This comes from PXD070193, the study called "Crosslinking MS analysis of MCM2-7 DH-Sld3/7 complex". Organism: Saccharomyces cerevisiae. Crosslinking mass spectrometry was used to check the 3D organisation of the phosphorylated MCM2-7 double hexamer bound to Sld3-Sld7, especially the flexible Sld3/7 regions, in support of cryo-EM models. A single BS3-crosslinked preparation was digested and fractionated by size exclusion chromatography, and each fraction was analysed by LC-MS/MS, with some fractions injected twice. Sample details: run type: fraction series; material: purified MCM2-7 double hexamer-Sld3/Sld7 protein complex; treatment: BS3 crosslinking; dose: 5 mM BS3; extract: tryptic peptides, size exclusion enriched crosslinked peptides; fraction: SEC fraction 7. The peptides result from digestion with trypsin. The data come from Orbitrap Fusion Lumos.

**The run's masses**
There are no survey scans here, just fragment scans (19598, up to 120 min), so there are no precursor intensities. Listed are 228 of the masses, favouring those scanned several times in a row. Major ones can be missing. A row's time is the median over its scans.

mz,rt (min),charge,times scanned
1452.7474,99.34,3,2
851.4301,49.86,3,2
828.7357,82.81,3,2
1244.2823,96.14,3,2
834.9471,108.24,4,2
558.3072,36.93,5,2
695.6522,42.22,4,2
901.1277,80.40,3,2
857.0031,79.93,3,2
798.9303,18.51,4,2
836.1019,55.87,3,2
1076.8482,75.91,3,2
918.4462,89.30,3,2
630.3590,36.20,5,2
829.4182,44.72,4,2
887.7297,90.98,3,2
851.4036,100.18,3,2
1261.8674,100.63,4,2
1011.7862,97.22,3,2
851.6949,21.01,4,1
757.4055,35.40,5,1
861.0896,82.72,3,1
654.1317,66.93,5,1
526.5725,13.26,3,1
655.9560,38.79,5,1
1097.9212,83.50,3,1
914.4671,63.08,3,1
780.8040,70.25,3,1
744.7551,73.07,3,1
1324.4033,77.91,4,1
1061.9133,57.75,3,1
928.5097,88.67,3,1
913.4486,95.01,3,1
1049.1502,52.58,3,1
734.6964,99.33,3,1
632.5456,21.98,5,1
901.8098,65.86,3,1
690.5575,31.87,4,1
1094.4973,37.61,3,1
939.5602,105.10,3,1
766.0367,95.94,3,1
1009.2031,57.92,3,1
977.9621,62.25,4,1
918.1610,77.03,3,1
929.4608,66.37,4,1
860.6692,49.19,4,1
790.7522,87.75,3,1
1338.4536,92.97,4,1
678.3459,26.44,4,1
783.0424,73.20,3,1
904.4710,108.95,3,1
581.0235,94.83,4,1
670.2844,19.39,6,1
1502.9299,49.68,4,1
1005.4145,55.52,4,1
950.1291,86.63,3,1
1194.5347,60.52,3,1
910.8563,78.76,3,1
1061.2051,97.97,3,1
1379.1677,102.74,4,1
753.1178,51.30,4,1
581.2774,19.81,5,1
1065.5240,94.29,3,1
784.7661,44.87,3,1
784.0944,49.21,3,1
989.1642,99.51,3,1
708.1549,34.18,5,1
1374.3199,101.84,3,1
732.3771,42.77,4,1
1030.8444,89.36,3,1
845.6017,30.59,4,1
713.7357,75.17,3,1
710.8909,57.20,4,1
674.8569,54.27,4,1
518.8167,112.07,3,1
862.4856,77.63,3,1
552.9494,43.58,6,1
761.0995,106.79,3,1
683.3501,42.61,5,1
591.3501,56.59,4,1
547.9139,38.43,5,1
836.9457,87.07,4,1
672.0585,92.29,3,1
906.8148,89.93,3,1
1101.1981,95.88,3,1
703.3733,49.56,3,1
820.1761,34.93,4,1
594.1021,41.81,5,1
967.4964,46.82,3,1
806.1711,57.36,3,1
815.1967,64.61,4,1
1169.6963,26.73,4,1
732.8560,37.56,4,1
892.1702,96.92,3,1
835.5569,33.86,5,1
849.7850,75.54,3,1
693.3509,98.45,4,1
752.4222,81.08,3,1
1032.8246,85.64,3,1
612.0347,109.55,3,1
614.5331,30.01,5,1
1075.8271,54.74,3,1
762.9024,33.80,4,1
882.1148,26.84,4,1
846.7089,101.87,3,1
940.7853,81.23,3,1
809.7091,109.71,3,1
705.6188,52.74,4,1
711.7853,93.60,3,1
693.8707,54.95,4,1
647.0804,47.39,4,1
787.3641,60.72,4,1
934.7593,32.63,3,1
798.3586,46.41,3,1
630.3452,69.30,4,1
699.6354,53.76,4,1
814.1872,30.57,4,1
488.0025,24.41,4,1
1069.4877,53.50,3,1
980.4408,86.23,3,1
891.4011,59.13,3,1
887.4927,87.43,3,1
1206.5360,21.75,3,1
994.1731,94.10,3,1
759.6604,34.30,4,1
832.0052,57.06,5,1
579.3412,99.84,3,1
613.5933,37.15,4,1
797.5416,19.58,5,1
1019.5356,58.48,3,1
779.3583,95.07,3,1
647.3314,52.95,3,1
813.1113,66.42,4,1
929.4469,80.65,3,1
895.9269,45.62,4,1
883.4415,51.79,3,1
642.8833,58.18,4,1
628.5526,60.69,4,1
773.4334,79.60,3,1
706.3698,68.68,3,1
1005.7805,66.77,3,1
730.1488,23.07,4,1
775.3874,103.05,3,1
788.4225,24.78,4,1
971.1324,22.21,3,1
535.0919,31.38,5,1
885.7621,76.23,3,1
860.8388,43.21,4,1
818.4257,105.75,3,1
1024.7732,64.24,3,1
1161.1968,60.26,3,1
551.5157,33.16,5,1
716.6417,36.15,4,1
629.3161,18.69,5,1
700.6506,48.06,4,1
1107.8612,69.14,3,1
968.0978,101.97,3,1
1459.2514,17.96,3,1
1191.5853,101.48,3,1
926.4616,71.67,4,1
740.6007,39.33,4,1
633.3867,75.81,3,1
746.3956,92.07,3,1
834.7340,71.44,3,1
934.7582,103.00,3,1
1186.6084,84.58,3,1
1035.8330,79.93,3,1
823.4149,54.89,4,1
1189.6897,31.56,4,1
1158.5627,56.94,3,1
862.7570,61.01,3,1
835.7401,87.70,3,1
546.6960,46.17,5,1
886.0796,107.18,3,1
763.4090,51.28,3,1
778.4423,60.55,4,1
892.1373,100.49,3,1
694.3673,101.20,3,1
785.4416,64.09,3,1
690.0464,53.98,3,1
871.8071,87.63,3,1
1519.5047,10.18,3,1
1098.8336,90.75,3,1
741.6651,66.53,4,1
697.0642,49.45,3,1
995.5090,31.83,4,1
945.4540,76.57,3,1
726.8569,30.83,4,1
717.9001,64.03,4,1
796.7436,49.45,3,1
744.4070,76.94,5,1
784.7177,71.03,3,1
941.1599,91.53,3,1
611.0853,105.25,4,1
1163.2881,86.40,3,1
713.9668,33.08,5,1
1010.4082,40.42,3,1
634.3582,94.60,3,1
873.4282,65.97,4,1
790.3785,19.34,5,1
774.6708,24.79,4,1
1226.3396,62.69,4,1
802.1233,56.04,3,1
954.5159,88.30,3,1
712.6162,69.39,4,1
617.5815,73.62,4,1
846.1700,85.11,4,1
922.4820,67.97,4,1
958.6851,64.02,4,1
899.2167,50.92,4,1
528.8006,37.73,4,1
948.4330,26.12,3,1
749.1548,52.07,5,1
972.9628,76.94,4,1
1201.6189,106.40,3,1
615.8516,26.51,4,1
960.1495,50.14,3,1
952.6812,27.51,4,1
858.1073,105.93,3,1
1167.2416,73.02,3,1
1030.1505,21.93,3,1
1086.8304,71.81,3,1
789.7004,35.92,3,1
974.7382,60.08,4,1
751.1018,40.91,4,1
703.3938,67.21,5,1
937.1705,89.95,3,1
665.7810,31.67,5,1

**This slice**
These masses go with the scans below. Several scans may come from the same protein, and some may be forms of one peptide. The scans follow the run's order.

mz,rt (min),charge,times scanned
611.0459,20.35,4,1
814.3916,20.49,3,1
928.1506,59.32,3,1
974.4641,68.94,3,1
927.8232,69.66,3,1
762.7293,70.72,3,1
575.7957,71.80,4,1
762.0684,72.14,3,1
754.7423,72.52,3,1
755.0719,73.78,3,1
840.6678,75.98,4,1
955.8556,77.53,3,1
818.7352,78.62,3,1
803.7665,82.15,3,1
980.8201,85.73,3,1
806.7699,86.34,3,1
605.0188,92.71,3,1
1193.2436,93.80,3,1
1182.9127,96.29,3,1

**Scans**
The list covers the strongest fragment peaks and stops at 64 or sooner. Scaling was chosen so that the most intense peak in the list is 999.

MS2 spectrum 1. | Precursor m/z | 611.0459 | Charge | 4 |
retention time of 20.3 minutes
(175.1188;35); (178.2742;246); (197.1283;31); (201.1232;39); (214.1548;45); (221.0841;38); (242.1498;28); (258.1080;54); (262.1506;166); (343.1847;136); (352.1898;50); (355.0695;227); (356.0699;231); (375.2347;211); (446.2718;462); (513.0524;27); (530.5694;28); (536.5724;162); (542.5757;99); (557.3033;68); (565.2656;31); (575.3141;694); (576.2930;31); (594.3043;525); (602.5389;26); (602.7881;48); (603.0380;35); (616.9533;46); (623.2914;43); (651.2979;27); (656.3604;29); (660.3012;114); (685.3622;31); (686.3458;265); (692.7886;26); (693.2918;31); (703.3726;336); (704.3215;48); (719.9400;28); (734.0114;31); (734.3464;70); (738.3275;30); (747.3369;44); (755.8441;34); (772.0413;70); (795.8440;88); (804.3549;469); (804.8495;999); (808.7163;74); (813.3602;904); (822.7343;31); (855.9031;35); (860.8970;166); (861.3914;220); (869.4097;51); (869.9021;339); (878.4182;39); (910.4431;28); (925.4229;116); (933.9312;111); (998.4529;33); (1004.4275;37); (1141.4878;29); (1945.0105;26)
Possible sequences:
1) QINEHSQDRVESSDIQEALSR (99%)
Annotation:
- b_14-NH3^2, 804.8495
- b_14^2, 813.3602
- y_5, 575.3141
- b_14-H2O^2, 804.3549
- y_4, 446.2718
- b_15^2, 869.9021
- y_6, 703.3726
- y_6-NH3, 686.3458
- b_15-NH3^2, 861.3914
- y_3, 375.2347
- b_15-H2O^2, 860.8970
- y_2, 262.1506
- y_6-H2O^2, 343.1847
- b_16-NH3^2, 925.4229
- b_11-NH3^2, 660.3012
- b_16^2, 933.9312
- b_14^3, 542.5757
- y_19^3 isotope, 734.3464
- y_5-H2O, 557.3033
- internal QE, 258.1080
- y_6^2, 352.1898
- a_2, 214.1548
- b_13-NH3^2, 747.3369
- internal LS, 201.1232
- y_1, 175.1188
- b_13^2, 755.8441
- b_17^2, 998.4529
- y_19^3, 734.0114
- y_6-H2O, 685.3622
- b_2, 242.1498
- y_16^2, 910.4431

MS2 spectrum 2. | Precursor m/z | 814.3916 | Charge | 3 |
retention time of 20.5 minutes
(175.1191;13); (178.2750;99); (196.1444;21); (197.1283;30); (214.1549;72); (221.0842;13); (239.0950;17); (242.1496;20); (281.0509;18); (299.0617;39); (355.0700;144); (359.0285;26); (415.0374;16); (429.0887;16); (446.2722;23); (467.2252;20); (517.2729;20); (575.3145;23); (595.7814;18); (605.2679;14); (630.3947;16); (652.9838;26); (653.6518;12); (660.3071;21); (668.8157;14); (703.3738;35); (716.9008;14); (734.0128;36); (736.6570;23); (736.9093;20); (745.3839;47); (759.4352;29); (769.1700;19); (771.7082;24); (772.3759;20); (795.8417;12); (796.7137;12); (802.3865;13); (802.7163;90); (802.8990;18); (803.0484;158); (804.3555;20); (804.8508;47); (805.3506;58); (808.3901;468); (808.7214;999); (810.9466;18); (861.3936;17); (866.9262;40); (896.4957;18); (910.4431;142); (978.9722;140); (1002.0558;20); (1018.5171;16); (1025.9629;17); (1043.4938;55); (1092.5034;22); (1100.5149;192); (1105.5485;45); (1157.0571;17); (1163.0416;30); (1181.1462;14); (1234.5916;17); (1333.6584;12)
The same neutral mass as scan 1, at another charge and at about the same time. Shared peaks include that scan's b_2, y_1, y_4, y_5, y_6, y_16^2 and y_19^3.
Possible sequences:
1) QINEHSQDRVESSDIQEALSR (99%)
Annotation:
- prec-NH3^3, 808.7214
- prec-H2O^3, 808.3901
- y_19^2, 1100.5149
- y_16^2, 910.4431
- y_17^2, 978.9722
- a_2, 214.1549
- b_14-NH3^2 isotope, 805.3506
- y_18^2, 1043.4938
- y_13^2, 745.3839
- b_14-NH3^2, 804.8508
- y_10, 1105.5485
- y_15^2, 866.9262
- y_19^3, 734.0128
- y_6, 703.3738
- y_20^3, 771.7082
- y_4, 446.2722
- y_5, 575.3145
- b_11-NH3^2, 660.3071
- b_2, 242.1496
- b_4-H2O, 467.2252
- b_14-H2O^2, 804.3555
- y_14^2, 802.8990
- b_10-NH3^2, 595.7814
- b_15-NH3^2, 861.3936
- y_11, 1234.5916
- y_20^2, 1157.0571
- y_9, 1018.5171
- b_11^2, 668.8157
- b_5-NH3, 605.2679
- y_1, 175.1191
- y_12, 1333.6584

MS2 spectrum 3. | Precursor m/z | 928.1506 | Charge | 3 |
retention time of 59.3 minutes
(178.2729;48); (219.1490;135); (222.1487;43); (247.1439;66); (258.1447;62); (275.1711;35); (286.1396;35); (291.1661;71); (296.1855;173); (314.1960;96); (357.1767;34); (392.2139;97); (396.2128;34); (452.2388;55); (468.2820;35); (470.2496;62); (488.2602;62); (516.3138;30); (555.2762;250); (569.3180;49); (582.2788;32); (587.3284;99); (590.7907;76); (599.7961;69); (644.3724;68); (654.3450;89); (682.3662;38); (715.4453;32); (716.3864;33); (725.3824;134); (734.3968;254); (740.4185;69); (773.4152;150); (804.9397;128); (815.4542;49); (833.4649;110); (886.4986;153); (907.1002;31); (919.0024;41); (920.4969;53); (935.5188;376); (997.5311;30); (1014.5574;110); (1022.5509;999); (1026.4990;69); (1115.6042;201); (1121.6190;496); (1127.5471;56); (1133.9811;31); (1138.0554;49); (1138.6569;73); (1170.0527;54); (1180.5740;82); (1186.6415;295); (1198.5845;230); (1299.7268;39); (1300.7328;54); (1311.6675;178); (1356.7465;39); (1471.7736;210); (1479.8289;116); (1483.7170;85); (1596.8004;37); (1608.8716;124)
Possible sequences:
1) LNGFIHSEQTAIN(deam)GIATQLEQQLQK (99%)
Annotation:
- y_10, 1186.6415
- b_10-H2O^2, 555.2762
- b_11, 1198.5845
- y_13, 1471.7736
- y_9, 1115.6042
- b_12, 1311.6675
- y_7, 886.4986
- y_6, 773.4152
- y_8, 1014.5574
- b_14, 1483.7170
- b_11-H2O, 1180.5740
- b_11-H2O^2, 590.7907
- b_9, 1026.4990
- b_11^2, 599.7961
- y_5, 644.3724
- y_2-NH3, 258.1447
- b_10, 1127.5471
- y_11 isotope, 1300.7328
- y_11, 1299.7268
- y_12, 1356.7465
- b_6, 682.3662
- b_15, 1596.8004
- internal IN(deam)G, 286.1396
- y_2, 275.1711
- internal AIN(deam)G, 357.1767
- y_4, 516.3138
- y_8-NH3, 997.5311

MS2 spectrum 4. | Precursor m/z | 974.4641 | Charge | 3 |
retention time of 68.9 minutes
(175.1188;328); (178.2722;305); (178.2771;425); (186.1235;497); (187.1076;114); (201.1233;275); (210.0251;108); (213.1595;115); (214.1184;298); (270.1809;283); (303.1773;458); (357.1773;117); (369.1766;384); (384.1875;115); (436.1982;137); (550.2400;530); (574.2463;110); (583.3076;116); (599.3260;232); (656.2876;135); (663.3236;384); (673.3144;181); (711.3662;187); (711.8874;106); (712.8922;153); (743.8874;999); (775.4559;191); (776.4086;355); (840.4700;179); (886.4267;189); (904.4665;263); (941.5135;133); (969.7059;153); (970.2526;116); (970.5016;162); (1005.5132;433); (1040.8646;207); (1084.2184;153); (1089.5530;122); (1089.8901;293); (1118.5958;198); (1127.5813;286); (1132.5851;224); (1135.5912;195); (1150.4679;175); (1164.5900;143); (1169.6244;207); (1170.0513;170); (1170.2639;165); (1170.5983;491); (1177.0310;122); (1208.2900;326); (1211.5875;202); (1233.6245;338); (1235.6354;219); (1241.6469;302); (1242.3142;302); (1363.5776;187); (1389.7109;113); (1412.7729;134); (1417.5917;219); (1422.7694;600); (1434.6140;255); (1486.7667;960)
Possible sequences: no reliable match

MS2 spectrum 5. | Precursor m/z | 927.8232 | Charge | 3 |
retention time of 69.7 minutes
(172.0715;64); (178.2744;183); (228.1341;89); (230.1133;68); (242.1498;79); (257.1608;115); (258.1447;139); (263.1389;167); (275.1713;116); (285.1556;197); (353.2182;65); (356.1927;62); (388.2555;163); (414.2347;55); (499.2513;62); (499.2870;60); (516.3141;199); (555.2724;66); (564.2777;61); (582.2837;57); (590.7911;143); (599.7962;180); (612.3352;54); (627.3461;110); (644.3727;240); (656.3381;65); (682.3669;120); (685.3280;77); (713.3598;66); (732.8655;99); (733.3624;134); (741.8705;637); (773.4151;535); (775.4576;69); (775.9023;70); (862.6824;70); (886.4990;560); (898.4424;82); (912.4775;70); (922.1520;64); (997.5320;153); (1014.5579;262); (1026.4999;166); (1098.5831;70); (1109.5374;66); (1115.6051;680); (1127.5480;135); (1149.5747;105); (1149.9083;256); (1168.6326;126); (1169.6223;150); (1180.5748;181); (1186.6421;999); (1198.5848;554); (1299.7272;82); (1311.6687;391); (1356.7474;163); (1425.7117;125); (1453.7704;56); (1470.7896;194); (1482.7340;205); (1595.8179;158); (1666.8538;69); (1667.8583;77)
Against scan 3, the neutral mass is about 0.98 Da lighter. Shared peaks include scan 3's y_5, y_6, y_7, y_8, y_9, y_10, y_11 and y_12. Shifted by that mass: that scan's b_14 to 1482.7340, b_15 to 1595.8179, y_13 to 1470.7896.
Possible sequences:
1) LNGFIHSEQTAINGIATQLEQQLQK (99%)
Annotation:
- y_10, 1186.6421
- y_9, 1115.6051
- b_14^2, 741.8705
- y_7, 886.4990
- b_11, 1198.5848
- y_6, 773.4151
- b_12, 1311.6687
- y_8, 1014.5579
- y_5, 644.3727
- b_14, 1482.7340
- y_4, 516.3141
- b_3, 285.1556
- y_13, 1470.7896
- b_11-H2O, 1180.5748
- b_11^2, 599.7962
- b_9, 1026.4999
- y_12, 1356.7474
- y_3, 388.2555
- b_15, 1595.8179
- y_8-NH3, 997.5320
- y_10-NH3, 1169.6223
- b_11-H2O^2, 590.7911
- y_2-NH3, 258.1447
- b_10, 1127.5480
- b_14-NH3^2, 733.3624
- y_10-H2O, 1168.6326
- b_13, 1425.7117
- b_6, 682.3669
- y_2, 275.1713
- a_3, 257.1608
- y_5-NH3, 627.3461
- b_14-H2O^2, 732.8655
- b_2, 228.1341
- b_8, 898.4424
- y_11, 1299.7272
- internal QL, 242.1498
- b_16 isotope, 1667.8583
- y_9-NH3, 1098.5831
- b_16, 1666.8538
- internal QT, 230.1133
- b_10-H2O, 1109.5374
- b_13^2, 713.3598
- b_10-H2O^2, 555.2724
- b_12^2, 656.3381
- internal NG, 172.0715
- prec-NH3^3, 922.1520
- internal QLEQ, 499.2513
- internal AING, 356.1927
- b_10^2, 564.2777
- y_4-NH3, 499.2870
- y_13-NH3, 1453.7704
- internal QTAI, 414.2347

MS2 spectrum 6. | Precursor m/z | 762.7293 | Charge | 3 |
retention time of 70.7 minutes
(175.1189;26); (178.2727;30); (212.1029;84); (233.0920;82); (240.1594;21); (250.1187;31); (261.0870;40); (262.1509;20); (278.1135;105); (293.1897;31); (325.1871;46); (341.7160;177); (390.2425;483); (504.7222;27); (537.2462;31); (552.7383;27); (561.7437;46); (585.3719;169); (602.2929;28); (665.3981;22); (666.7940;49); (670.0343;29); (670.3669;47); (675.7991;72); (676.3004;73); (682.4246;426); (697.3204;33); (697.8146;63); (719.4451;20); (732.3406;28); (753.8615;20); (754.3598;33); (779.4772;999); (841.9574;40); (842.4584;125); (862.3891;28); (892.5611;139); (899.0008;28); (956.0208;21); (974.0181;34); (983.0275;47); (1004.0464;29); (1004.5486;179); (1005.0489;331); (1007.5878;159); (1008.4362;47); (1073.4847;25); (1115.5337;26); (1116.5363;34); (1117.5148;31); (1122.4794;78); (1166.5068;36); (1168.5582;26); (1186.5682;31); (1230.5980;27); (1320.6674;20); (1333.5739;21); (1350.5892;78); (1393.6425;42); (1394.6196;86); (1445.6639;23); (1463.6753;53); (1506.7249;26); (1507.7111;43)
Possible sequences:
1) YNPNLPVTENIDLPPPLLSR and an aluminium ion in place of three protons (+23.958 Da), position not fixed by the fragments (90%)
Annotation:
- y_7, 779.4772
- y_7^2, 390.2425
- y_6, 682.4246
- y_6^2, 341.7160
- y_5, 585.3719
- y_9, 1007.5878
- y_8, 892.5611
- b_2, 278.1135
- b_12, 1394.6196
- internal NP, 212.1029
- internal PNL, 325.1871
- b_13, 1507.7111
- b_2-NH3, 261.0870
- b_10, 1166.5068
- y_5^2, 293.1897
- a_2, 250.1187
- b_5, 602.2929
- y_1, 175.1189
- y_6-NH3, 665.3981
- y_2, 262.1509

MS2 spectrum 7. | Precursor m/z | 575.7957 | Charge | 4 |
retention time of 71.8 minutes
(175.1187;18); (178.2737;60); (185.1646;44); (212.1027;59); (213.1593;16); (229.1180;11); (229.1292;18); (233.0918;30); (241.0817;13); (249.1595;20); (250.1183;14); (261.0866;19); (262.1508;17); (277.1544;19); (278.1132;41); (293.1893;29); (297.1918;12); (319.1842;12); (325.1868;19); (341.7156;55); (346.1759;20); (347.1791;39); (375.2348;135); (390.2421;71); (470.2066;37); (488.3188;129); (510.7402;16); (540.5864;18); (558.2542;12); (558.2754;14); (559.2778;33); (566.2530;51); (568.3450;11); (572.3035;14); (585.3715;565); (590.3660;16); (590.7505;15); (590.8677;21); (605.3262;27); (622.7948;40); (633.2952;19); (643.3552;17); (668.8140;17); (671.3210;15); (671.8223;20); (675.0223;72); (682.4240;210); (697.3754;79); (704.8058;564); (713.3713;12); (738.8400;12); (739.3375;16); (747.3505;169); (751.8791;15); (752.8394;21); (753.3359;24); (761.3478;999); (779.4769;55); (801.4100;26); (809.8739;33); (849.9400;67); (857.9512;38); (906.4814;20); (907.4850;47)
Compared with scan 6, the neutral mass is about 13.99 Da heavier. Recurring here: that scan's y_1, y_2, y_5, y_5^2, y_6, y_6^2, y_7 and y_7^2.
Possible sequences:
1) YNPNLPVTENIDLPPPLLSR plus a calcium ion in place of two protons (+37.947 Da), site not determined (90%)
Annotation:
- y_5, 585.3715
- y_6, 682.4240
- y_3, 375.2348
- y_4, 488.3188
- y_7^2, 390.2421
- y_15^2, 849.9400
- y_7, 779.4769
- y_6^2, 341.7156
- b_2, 278.1132
- y_5^2, 293.1893
- y_14^2, 801.4100
- y_16^2, 906.4814
- b_2-NH3, 261.0866
- internal PNL, 325.1868
- y_1, 175.1187
- y_2, 262.1508
- y_13^2, 751.8791
- a_2, 250.1183
- y_5-NH3, 568.3450

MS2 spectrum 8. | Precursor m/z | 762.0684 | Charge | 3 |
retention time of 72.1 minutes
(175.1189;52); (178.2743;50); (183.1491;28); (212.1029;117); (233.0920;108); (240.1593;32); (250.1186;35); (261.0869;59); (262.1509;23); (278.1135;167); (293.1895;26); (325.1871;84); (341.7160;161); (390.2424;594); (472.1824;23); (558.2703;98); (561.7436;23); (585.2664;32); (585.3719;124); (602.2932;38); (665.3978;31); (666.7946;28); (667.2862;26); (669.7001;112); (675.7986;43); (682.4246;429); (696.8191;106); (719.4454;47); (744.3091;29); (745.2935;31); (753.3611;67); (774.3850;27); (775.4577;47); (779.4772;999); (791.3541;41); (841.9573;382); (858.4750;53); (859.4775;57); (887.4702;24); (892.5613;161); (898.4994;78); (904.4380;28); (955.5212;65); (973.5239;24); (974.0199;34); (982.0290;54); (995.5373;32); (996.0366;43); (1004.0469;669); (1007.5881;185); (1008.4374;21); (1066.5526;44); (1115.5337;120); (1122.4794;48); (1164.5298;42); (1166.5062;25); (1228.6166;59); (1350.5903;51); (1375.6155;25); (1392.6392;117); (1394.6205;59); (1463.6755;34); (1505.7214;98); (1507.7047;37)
Compared with scan 6, the neutral mass is about 1.98 Da lighter. Shared peaks include that scan's y_5, y_5^2, y_6, y_6^2, y_7, y_7^2, y_8 and y_9. Moved by the same mass: that scan's b_10 to 1164.5298, b_12 to 1392.6392, b_13 to 1505.7214.
Possible sequences:
1) YNPNLPVTENIDLPPPLLSR with a sodium ion in place of a proton (+21.982 Da) (unlocalised) (90%)
Annotation:
- y_7, 779.4772
- y_18^2, 1004.0469
- y_7^2, 390.2424
- y_6, 682.4246
- y_15^2, 841.9573
- y_9, 1007.5881
- b_2, 278.1135
- y_6^2, 341.7160
- y_8, 892.5613
- y_5, 585.3719
- internal NP, 212.1029
- b_12, 1392.6392
- y_18^3, 669.7001
- b_13, 1505.7214
- internal PNL, 325.1871
- y_16^2, 898.4994
- y_17^2, 955.5212
- b_2-NH3, 261.0869
- y_1, 175.1189
- y_18-NH3^2 isotope, 996.0366
- b_10, 1164.5298
- b_5, 602.2932
- a_2, 250.1186
- y_18-NH3^2, 995.5373
- b_5-NH3, 585.2664
- y_6-NH3, 665.3978
- y_5^2, 293.1895
- b_12-NH3, 1375.6155
- y_2, 262.1509
- b_4-NH3, 472.1824

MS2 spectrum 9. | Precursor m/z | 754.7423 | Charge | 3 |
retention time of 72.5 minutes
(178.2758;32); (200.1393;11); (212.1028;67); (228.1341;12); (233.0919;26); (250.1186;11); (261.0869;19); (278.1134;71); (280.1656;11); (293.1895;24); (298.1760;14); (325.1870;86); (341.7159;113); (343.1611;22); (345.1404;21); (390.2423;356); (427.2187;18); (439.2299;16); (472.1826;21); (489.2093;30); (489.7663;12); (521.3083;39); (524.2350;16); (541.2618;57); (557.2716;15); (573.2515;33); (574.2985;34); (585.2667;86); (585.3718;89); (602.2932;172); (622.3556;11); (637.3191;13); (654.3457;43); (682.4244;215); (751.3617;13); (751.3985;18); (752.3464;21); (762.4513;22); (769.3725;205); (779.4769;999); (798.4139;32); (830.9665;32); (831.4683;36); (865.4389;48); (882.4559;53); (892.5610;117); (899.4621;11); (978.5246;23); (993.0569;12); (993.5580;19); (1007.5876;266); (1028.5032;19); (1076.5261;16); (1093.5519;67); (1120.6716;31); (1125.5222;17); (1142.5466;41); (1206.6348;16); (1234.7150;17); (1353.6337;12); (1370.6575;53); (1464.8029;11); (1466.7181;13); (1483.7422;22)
Against scan 8, the neutral mass is about 21.98 Da lighter. Recurring here: that scan's y_5, y_5^2, y_6, y_6^2, y_7, y_7^2, y_8 and y_9. Moved by the same mass, divided by the ion's charge: scan 8's b_10 to 1142.5466, b_12 to 1370.6575, b_13 to 1483.7422, y_15^2 to 830.9665, y_18^2 to 993.0569.
Possible sequences:
1) YNPNLPVTENIDLPPPLLSR (99%)
Annotation:
- y_7, 779.4769
- y_7^2, 390.2423
- y_9, 1007.5876
- y_6, 682.4244
- b_5, 602.2932
- y_8, 892.5610
- y_6^2, 341.7159
- y_5, 585.3718
- b_5-NH3, 585.2667
- internal PNL, 325.1870
- b_2, 278.1134
- internal NP, 212.1028
- internal PVTEN, 541.2618
- b_12, 1370.6575
- internal PVTENI, 654.3457
- b_10, 1142.5466
- internal PNLPV, 521.3083
- y_15^2 isotope, 831.4683
- a_5, 574.2985
- y_15^2, 830.9665
- b_7, 798.4139
- y_10, 1120.6716
- b_4, 489.2093
- y_5^2, 293.1895
- y_7-NH3, 762.4513
- b_13, 1483.7422
- internal NID, 343.1611
- internal TEN, 345.1404
- b_4-NH3, 472.1826
- b_2-NH3, 261.0869
- b_9, 1028.5032
- y_18^2 isotope, 993.5580
- internal PVTE, 427.2187
- y_11, 1234.7150
- b_10-NH3, 1125.5222
- internal NPNL, 439.2299
- internal PVT, 298.1760
- b_13-NH3, 1466.7181
- b_12-NH3, 1353.6337
- y_18^2, 993.0569
- internal NL, 228.1341
- internal NL-CO, 200.1393
- internal PVT-H2O, 280.1656
- b_8, 899.4621
- y_13, 1464.8029
- internal PNLPVT, 622.3556
- a_2, 250.1186

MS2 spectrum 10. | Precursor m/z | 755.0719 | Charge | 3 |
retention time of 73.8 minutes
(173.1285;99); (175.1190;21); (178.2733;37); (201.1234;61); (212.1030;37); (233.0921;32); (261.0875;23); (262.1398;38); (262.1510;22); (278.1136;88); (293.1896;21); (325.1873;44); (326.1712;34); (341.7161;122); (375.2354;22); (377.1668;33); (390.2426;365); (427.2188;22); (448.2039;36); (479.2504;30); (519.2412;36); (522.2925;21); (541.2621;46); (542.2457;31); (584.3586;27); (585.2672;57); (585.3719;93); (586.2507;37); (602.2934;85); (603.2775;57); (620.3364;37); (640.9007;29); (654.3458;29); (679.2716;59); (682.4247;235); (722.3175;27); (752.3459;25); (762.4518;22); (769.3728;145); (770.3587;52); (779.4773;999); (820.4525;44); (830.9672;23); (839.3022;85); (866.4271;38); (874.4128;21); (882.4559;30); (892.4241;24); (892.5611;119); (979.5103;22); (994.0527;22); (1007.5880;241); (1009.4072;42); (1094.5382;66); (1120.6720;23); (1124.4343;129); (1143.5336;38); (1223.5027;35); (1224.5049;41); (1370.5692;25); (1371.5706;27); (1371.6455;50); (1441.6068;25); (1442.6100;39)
Relative to scan 9, the neutral mass is about 0.99 Da heavier. The peaks in common include scan 9's y_6, y_6^2, y_7, y_7^2, y_8, y_9, y_10 and y_15^2. Shifted by that mass: that scan's b_5 to 603.2775, b_10 to 1143.5336, b_12 to 1371.6455.
Possible sequences:
1) YNPN(deam)LPVTENIDLPPPLLSR (90%)
Annotation:
- y_7, 779.4773
- y_7^2, 390.2426
- y_9, 1007.5880
- y_6, 682.4247
- y_6^2, 341.7161
- y_8, 892.5611
- internal VT-CO, 173.1285
- y_5, 585.3719
- b_2, 278.1136
- internal VT, 201.1234
- b_5-H2O, 585.2672
- b_5, 603.2775
- b_12, 1371.6455
- internal PVTEN, 541.2621
- b_10, 1143.5336
- internal NP, 212.1030
- b_5-NH3, 586.2507
- internal PN(deam)L, 326.1712
- internal PVTENI, 654.3458
- y_15^2, 830.9672
- y_10, 1120.6720
- b_2-NH3, 261.0875
- y_2, 262.1510
- y_7-NH3, 762.4518
- y_3, 375.2354
- internal PVTE, 427.2188
- y_1, 175.1190
- y_5^2, 293.1896
- internal PN(deam)LPV, 522.2925

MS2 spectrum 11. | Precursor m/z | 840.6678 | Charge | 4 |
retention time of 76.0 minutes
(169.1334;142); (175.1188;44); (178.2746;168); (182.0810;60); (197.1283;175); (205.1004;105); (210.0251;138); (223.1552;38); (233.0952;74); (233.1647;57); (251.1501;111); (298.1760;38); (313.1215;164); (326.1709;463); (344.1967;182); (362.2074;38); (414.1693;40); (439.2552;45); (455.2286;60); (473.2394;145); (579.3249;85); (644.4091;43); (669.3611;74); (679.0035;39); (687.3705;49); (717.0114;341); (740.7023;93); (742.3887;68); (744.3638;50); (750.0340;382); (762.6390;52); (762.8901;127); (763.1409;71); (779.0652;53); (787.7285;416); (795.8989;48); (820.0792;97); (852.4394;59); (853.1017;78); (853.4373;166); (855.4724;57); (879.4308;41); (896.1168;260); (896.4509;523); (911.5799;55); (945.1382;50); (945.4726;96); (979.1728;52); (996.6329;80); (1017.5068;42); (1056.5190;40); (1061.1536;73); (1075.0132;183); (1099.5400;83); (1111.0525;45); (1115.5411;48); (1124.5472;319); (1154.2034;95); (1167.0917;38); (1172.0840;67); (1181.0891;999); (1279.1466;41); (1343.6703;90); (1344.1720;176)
Possible sequences:
1) HLTNLYLEDKPEHISQDDVLPVEFLTMY (99%)
Annotation:
- b_20^2, 1181.0891
- b_23^3 isotope, 896.4509
- internal PVE, 326.1709
- b_20^3, 787.7285
- b_19^3, 750.0340
- b_18^3, 717.0114
- b_19^2, 1124.5472
- b_23^3, 896.1168
- b_18^2, 1075.0132
- internal FLT-H2O, 344.1967
- b_23^2 isotope, 1344.1720
- internal PV, 197.1283
- b_22^3 isotope, 853.4373
- y_2, 313.1215
- internal PVEF, 473.2394
- internal PV-CO, 169.1334
- b_2, 251.1501
- internal TM-CO, 205.1004
- b_21^3, 820.0792
- b_24^3 isotope, 945.4726
- b_23^2, 1343.6703
- b_5, 579.3249
- b_9, 1099.5400
- b_22^3, 853.1017
- internal TM, 233.0952
- b_6, 742.3887
- b_20-H2O^2, 1172.0840
- y_1, 182.0810
- b_14^2, 852.4394
- b_7, 855.4724
- b_24^3, 945.1382
- internal PVEFLT, 687.3705
- b_13^2, 795.8989
- b_19-H2O^2, 1115.5411
- internal LPVE, 439.2552
- b_17^2, 1017.5068
- b_22^2, 1279.1466
- y_3, 414.1693
- internal FLT, 362.2074
- a_2, 223.1552

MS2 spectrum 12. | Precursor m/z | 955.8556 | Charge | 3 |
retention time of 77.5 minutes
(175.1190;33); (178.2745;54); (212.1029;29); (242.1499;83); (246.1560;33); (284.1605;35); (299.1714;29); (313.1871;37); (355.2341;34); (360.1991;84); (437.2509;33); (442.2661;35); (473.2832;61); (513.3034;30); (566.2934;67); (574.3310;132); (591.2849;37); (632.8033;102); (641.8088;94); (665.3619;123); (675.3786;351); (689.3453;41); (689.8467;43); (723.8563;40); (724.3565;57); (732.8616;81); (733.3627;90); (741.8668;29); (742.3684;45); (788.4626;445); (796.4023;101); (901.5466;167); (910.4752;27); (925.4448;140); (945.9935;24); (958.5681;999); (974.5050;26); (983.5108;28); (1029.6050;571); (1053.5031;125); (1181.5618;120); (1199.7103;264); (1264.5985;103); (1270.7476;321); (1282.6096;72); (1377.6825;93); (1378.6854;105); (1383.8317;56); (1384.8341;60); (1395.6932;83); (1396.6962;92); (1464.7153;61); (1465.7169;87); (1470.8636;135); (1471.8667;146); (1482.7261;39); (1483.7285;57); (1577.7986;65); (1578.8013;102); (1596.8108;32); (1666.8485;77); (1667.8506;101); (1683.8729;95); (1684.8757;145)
Possible sequences:
1) SVLHEVMEQQTISIAK(ac)AGIITTLNAR (90%)
Annotation:
- y_9, 958.5681
- y_10, 1029.6050
- y_7, 788.4626
- y_6, 675.3786
- y_12, 1270.7476
- y_11, 1199.7103
- y_8, 901.5466
- y_14 isotope, 1471.8667
- b_8, 925.4448
- y_14, 1470.8636
- y_5, 574.3310
- b_9, 1053.5031
- b_6, 665.3619
- b_10, 1181.5618
- b_12-H2O isotope, 1378.6854
- b_11-H2O, 1264.5985
- b_11-H2O^2, 632.8033
- b_14-H2O isotope, 1578.8013
- b_7, 796.4023
- b_15 isotope, 1667.8506
- b_11^2, 641.8088
- b_12-H2O, 1377.6825
- b_12 isotope, 1396.6962
- b_13-H2O^2 isotope, 733.3627
- b_13-H2O isotope, 1465.7169
- y_3, 360.1991
- b_12, 1395.6932
- internal AK(ac), 242.1499
- b_13-H2O^2, 732.8616
- b_15, 1666.8485
- b_11, 1282.6096
- b_5, 566.2934
- b_14-H2O, 1577.7986
- y_4, 473.2832
- b_13-H2O, 1464.7153
- y_13 isotope, 1384.8341
- b_13 isotope, 1483.7285
- y_13, 1383.8317
- b_13^2 isotope, 742.3684
- b_12-H2O^2 isotope, 689.8467
- b_12-H2O^2, 689.3453
- b_13, 1482.7261
- b_10^2, 591.2849
- internal AK(ac)A, 313.1871
- internal SIAK(ac), 442.2661
- internal IAK(ac), 355.2341
- y_1, 175.1190
- y_2, 246.1560
- b_4, 437.2509
- b_13^2, 741.8668
- internal K(ac)AG, 299.1714
- b_16-NH3^2, 910.4752
- b_18-NH3^2, 974.5050
- b_17-NH3^2, 945.9935

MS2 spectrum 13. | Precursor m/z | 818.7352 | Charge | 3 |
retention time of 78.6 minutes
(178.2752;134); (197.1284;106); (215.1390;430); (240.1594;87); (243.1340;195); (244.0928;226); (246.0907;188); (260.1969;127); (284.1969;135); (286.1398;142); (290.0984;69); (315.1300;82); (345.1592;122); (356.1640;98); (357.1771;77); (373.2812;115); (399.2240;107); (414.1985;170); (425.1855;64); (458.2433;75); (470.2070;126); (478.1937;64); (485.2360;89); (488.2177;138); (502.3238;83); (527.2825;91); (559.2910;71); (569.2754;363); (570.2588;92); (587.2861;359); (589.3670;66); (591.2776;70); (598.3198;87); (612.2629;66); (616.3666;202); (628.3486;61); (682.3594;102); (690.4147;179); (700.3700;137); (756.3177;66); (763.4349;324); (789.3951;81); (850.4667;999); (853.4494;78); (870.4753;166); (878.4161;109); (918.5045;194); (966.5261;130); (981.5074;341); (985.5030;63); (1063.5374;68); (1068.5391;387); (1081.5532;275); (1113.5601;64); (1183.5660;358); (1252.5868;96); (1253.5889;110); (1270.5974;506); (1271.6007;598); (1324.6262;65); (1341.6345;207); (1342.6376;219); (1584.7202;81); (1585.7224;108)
Possible sequences:
1) EIMNVLK(ac)DQASDSMSFNELIK (90%)
Annotation:
- y_7, 850.4667
- y_11 isotope, 1271.6007
- y_11, 1270.5974
- a_2, 215.1390
- y_9, 1068.5391
- b_5-H2O, 569.2754
- b_5, 587.2861
- y_10, 1183.5660
- y_8, 981.5074
- y_6, 763.4349
- internal DQ, 244.0928
- y_12 isotope, 1342.6376
- y_12, 1341.6345
- y_5, 616.3666
- b_2, 243.1340
- internal MN, 246.0907
- internal K(ac)DQ, 414.1985
- b_7, 870.4753
- internal K(ac)D, 286.1398
- b_4, 488.2177
- b_6, 700.3700
- internal LK(ac), 284.1969
- y_2, 260.1969
- b_4-H2O, 470.2070
- internal MNV, 345.1592
- y_3, 373.2812
- y_11-H2O isotope, 1253.5889
- y_14 isotope, 1585.7224
- internal LK(ac)D, 399.2240
- b_6-H2O, 682.3594
- b_3-H2O, 356.1640
- y_11-H2O, 1252.5868
- b_5-NH3, 570.2588
- internal LK(ac)DQ, 527.2825
- internal K(ac)DQA, 485.2360
- y_4, 502.3238
- internal DQA, 315.1300
- y_14, 1584.7202
- b_7-NH3, 853.4494
- internal NEL, 357.1771
- internal IMNV, 458.2433
- a_5, 559.2910
- internal SDS, 290.0984
- internal SFNE, 478.1937
- b_9, 1113.5601
- b_8, 985.5030

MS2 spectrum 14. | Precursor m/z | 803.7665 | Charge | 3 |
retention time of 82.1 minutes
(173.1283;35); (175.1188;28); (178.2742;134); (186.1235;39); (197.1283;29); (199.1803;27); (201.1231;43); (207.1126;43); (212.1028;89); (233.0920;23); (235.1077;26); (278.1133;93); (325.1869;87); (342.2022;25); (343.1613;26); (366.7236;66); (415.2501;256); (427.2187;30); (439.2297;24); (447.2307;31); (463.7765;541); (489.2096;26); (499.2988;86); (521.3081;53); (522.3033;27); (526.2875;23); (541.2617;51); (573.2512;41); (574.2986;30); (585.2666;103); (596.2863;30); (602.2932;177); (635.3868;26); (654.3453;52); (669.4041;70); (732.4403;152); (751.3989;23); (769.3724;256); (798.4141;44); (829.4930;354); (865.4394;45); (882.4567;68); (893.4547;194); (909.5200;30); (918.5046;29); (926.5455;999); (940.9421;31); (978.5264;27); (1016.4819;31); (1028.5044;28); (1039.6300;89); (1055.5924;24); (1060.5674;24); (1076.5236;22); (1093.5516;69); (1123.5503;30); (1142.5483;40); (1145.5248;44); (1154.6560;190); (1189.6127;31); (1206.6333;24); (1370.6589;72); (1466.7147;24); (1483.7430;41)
Compared with scan 9, the neutral mass is about 147.07 Da heavier. Recurring here: that scan's b_2, b_4, b_5, b_7, b_9, b_10, b_12 and b_13. Moved by the same mass, divided by the ion's charge: that scan's y_5 to 732.4403 (y_6 here), y_5^2 to 366.7236 (y_6^2 here), y_6 to 829.4930 (y_7 here), y_6^2 to 415.2501 (y_7^2 here), y_7 to 926.5455 (y_8 here).
Possible sequences:
1) YNPNLPVTENIDLPPPLLSRF (99%)
Annotation:
- y_8, 926.5455
- y_8^2, 463.7765
- y_7, 829.4930
- y_7^2, 415.2501
- y_10, 1154.6560
- b_5, 602.2932
- y_6, 732.4403
- b_5-NH3, 585.2666
- b_2, 278.1133
- internal NP, 212.1028
- y_9, 1039.6300
- internal PNL, 325.1869
- b_12, 1370.6589
- y_6^2, 366.7236
- internal PNLPV, 521.3081
- internal PVTENI, 654.3453
- internal PVTEN, 541.2617
- b_7, 798.4141
- internal VT, 201.1231
- b_13, 1483.7430
- b_10, 1142.5483
- internal VT-CO, 173.1283
- internal PVTE, 427.2187
- y_8-NH3, 909.5200
- a_5, 574.2986
- internal PV, 197.1283
- b_9, 1028.5044
- y_4, 522.3033
- b_4, 489.2096
- internal NID, 343.1613
- y_5, 635.3868
- internal IDL, 342.2022
- internal NPNL, 439.2297
- b_13-NH3, 1466.7147

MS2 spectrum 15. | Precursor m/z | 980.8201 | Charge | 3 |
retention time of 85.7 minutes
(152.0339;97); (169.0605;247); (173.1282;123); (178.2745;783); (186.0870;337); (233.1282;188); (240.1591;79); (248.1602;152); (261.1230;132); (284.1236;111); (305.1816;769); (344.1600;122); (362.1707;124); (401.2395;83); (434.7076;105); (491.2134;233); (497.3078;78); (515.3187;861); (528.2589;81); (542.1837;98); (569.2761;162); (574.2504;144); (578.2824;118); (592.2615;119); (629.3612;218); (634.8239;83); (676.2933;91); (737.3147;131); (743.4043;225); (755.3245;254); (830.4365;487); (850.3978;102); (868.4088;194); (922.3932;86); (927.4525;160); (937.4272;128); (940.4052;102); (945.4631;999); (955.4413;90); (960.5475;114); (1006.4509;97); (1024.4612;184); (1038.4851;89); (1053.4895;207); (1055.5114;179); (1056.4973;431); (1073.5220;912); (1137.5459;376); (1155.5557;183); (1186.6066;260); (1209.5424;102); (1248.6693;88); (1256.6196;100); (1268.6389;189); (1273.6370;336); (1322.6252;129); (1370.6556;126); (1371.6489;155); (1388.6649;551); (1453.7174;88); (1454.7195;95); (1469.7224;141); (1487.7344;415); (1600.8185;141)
Possible sequences:
1) GQPYTETYLSSLIVDSLQDSNNPIGTK (99%)
Annotation:
- y_9, 945.4631
- y_10, 1073.5220
- y_5, 515.3187
- y_3, 305.1816
- y_13, 1388.6649
- y_8, 830.4365
- y_10-NH3, 1056.4973
- y_14, 1487.7344
- b_2, 186.0870
- y_12, 1273.6370
- y_11, 1186.6066
- internal PYTETY, 755.3245
- b_2-NH3, 169.0605
- internal PYTE, 491.2134
- y_7, 743.4043
- y_6, 629.3612
- b_9, 1053.4895
- internal PY-CO, 233.1282
- y_10-H2O, 1055.5114
- y_9-H2O, 927.4525
- y_13-NH3, 1371.6489
- y_2, 248.1602
- y_14-H2O, 1469.7224
- y_15, 1600.8185
- internal PY, 261.1230
- b_12-H2O, 1322.6252
- y_13-H2O, 1370.6556
- internal PYT, 362.1707
- internal PYT-H2O, 344.1600
- internal PYTET, 592.2615
- b_8, 940.4052
- b_11-H2O, 1209.5424
- y_12-NH3, 1256.6196
- b_13 isotope, 1454.7195
- b_6, 676.2933
- b_13, 1453.7174
- b_8-H2O, 922.3932
- y_4-NH3, 401.2395
- y_10-H2O^2, 528.2589
- y_5-H2O, 497.3078

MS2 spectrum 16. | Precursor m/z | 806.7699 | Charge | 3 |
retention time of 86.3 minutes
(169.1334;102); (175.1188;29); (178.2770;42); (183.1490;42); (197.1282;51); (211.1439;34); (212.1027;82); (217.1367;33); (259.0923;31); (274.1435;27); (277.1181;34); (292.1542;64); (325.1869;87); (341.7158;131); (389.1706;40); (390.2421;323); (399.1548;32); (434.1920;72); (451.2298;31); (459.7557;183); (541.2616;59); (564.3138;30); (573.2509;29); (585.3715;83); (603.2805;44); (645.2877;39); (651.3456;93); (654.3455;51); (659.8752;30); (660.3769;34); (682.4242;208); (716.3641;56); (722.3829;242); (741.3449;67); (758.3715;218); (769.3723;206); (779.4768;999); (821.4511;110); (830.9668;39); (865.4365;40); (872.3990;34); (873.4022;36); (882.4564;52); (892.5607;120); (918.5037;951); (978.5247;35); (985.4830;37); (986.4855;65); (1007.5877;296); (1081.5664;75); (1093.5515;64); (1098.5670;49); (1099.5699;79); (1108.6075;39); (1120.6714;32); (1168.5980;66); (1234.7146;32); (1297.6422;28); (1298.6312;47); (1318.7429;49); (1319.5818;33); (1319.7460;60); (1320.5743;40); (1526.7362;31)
Against scan 9, the neutral mass is about 156.08 Da heavier. Shared peaks include scan 9's y_6^2, y_7, y_7^2, y_8, y_9, y_10, y_11 and y_15^2.
Possible sequences:
1) RYNPNLPVTENIDLPPPLLSR (90%)
Annotation:
- y_7, 779.4768
- y_7^2, 390.2421
- y_9, 1007.5877
- y_6, 682.4242
- y_6^2, 341.7158
- y_8, 892.5607
- internal PNL, 325.1869
- y_5, 585.3715
- internal PVTEN, 541.2616
- internal PVTENI, 654.3455
- y_15^2, 830.9668
- y_11, 1234.7146
- y_10, 1120.6714
- y_1, 175.1188

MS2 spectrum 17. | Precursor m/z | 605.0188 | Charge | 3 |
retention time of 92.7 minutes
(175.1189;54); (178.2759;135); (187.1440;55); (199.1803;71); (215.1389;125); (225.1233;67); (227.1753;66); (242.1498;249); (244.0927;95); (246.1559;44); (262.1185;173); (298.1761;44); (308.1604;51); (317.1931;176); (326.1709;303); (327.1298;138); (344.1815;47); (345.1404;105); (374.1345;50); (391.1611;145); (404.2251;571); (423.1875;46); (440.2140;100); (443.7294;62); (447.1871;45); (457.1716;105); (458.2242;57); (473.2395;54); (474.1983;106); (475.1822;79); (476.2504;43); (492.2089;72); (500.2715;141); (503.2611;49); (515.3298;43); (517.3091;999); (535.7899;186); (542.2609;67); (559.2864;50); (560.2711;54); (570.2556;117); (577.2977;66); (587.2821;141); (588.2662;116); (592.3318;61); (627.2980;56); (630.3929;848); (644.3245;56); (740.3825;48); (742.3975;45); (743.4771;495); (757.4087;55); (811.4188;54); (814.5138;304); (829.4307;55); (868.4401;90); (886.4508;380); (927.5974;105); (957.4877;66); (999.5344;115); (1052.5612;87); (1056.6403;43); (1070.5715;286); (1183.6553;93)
Possible sequences:
1) LQSLSDLELAILISAAR (99%)
Annotation:
- y_5, 517.3091
- y_6, 630.3929
- y_4, 404.2251
- y_7, 743.4771
- b_8, 886.4508
- y_8, 814.5138
- b_10, 1070.5715
- b_2, 242.1498
- y_3, 317.1931
- b_9, 999.5344
- y_9, 927.5974
- b_11, 1183.6553
- b_8-H2O, 868.4401
- b_10-H2O, 1052.5612
- internal IL-CO, 199.1803
- b_2-NH3, 225.1233
- internal IL, 227.1753
- b_6-NH3, 627.2980
- b_6, 644.3245
- b_7, 757.4087
- y_1, 175.1189
- b_7-NH3, 740.3825
- y_2, 246.1559
- y_10, 1056.6403

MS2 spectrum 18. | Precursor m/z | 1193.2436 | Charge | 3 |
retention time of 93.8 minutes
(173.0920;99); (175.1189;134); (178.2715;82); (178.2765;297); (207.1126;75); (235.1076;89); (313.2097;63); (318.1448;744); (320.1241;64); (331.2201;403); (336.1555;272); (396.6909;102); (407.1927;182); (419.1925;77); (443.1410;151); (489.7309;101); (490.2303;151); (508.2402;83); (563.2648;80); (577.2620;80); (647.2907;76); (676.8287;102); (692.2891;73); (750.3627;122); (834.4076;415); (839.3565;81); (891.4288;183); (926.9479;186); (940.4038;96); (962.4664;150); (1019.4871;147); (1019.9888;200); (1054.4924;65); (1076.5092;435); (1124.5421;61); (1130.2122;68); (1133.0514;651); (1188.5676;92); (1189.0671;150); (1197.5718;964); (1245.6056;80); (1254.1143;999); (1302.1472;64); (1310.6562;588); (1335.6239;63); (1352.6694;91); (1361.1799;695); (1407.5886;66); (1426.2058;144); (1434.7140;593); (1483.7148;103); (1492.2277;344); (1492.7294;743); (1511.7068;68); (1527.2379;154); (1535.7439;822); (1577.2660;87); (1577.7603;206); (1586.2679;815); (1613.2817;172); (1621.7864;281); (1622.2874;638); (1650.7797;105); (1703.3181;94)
Possible sequences:
1) ATYATSDFTLLELNNAANPAFNLFWAGW(diox)DRR (75%)
2) ATYATSDFTLLELNNAANPAFNLFW(diox)AGWDRR (15%)
Annotation (best match):
- y_21^2, 1254.1143
- y_20^2, 1197.5718
- y_26^2, 1535.7439
- y_27^2, 1586.2679
- b_3-H2O, 318.1448
- y_25^2 isotope, 1492.7294
- y_23^2, 1361.1799
- y_19^2, 1133.0514
- y_28^2 isotope, 1622.2874
- y_24^2, 1434.7140
- y_22^2, 1310.6562
- y_18^2, 1076.5092
- y_13^2, 834.4076
- y_2, 331.2201
- y_25^2, 1492.2277
- y_28^2, 1621.7864
- b_3, 336.1555
- y_27-NH3^2, 1577.7603
- y_17^2 isotope, 1019.9888
- y_15^2, 926.9479
- y_14^2, 891.4288
- b_4, 407.1927
- y_28-NH3^2, 1613.2817
- y_26-NH3^2, 1527.2379
- b_5-H2O, 490.2303
- y_16^2, 962.4664
- y_20-NH3^2, 1189.0671
- y_17^2, 1019.4871
- y_24-NH3^2, 1426.2058
- y_1, 175.1189
- y_11^2, 750.3627
- y_13-NH3, 1650.7797
- y_25-NH3^2, 1483.7148
- y_10^2, 676.8287
- y_6^2, 396.6909
- y_7^2, 489.7309
- b_2, 173.0920
- b_9-H2O, 940.4038
- y_29^2, 1703.3181
- y_20-H2O^2, 1188.5676
- internal YA, 235.1076
- y_27-H2O^2, 1577.2660
- b_5, 508.2402
- b_8-H2O, 839.3565
- b_6-H2O, 577.2620
- y_21-NH3^2, 1245.6056
- y_8^2, 563.2648
- y_4-NH3, 647.2907
- internal YA-CO, 207.1126
- b_7-H2O, 692.2891
- y_22-NH3^2, 1302.1472
- y_2-H2O, 313.2097
- y_10-NH3, 1335.6239
- y_19-NH3^2, 1124.5421

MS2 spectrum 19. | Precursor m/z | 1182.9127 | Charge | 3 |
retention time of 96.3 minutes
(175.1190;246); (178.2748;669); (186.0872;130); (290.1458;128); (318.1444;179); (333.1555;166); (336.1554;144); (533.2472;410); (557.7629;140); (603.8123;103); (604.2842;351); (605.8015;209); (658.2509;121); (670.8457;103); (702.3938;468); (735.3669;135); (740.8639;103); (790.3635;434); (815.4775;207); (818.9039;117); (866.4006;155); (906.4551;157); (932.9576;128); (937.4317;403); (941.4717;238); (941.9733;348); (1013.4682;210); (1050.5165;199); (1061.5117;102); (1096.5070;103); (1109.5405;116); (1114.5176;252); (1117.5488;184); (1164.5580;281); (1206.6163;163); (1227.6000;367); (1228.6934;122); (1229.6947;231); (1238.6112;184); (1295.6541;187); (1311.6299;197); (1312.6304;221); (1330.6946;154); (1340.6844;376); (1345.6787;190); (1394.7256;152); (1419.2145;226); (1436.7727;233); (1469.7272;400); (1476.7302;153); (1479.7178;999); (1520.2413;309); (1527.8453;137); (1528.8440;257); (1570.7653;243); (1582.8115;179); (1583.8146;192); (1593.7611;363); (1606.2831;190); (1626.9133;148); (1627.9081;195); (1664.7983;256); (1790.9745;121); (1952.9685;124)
Possible sequences:
1) ATYATSDFTLLELNNAANPAFN(deam)LFWAGWDRR (85%)
Annotation:
- y_26^2, 1520.2413
- y_1, 175.1190
- y_27^2, 1570.7653
- y_24^2, 1419.2145
- y_23^2, 1345.6787
- y_28^2, 1606.2831
- y_19^2, 1117.5488
- y_21^2, 1238.6112
- b_3-H2O, 318.1444
- y_9, 1206.6163
- y_25^2, 1476.7302
- b_3, 336.1554
- y_13^2, 818.9039
- y_9^2, 603.8123

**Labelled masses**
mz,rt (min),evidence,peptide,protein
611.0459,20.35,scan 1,QINEHSQDRVESSDIQEALSR,MCM4
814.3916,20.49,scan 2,QINEHSQDRVESSDIQEALSR,MCM4
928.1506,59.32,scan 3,LNGFIHSEQTAIN(deam)GIATQLEQQLQK,ORC4
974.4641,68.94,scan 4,unlabelled,-
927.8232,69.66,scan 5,LNGFIHSEQTAINGIATQLEQQLQK,ORC4
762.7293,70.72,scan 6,"YNPNLPVTENIDLPPPLLSR, carrying an aluminium ion in place of three protons (+23.958 Da) at an undetermined site",MCM4
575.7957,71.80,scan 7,"YNPNLPVTENIDLPPPLLSR and a calcium ion in place of two protons (+37.947 Da), position not fixed by the fragments",MCM4
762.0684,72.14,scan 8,"YNPNLPVTENIDLPPPLLSR and a sodium ion in place of a proton (+21.982 Da), position not fixed by the fragments",MCM4
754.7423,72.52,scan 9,YNPNLPVTENIDLPPPLLSR,MCM4
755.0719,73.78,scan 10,YNPN(deam)LPVTENIDLPPPLLSR,MCM4
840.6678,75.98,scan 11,HLTNLYLEDKPEHISQDDVLPVEFLTMY,MCM4
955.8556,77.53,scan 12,SVLHEVMEQQTISIAK(ac)AGIITTLNAR,MCM4
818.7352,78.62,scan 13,EIMNVLK(ac)DQASDSMSFNELIK,MCM4
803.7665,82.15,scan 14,YNPNLPVTENIDLPPPLLSRF,MCM4
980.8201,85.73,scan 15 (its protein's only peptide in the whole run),GQPYTETYLSSLIVDSLQDSNNPIGTK,TAH11 (rests on one peptide)
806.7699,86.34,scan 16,RYNPNLPVTENIDLPPPLLSR,MCM4
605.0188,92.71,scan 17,LQSLSDLELAILISAAR,ORC4
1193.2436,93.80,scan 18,ATYATSDFTLLELNNAANPAFNLFWAGW(diox)DRR (site uncertain),"Protease 1 (P15636) of Achromobacter lyticus, a contaminant"
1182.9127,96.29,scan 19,ATYATSDFTLLELNNAANPAFN(deam)LFWAGWDRR,"Protease 1 (P15636) of Achromobacter lyticus, a contaminant"

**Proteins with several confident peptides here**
- Scans 1, 2, 6, 7, 8, 9, 10, 11, 12, 13, 14 and 16: 7 peptides of DNA replication licensing factor MCM4 (MCM4, P30665). These scans cover residues 643-668, 681-702, 723-750 and 868-909 of its 933 residues.
- Scans 3, 5 and 17: 2 peptides of Origin recognition complex subunit 4 (ORC4, P54791). These scans cover residues 132-156 and 380-396 of its 529 residues.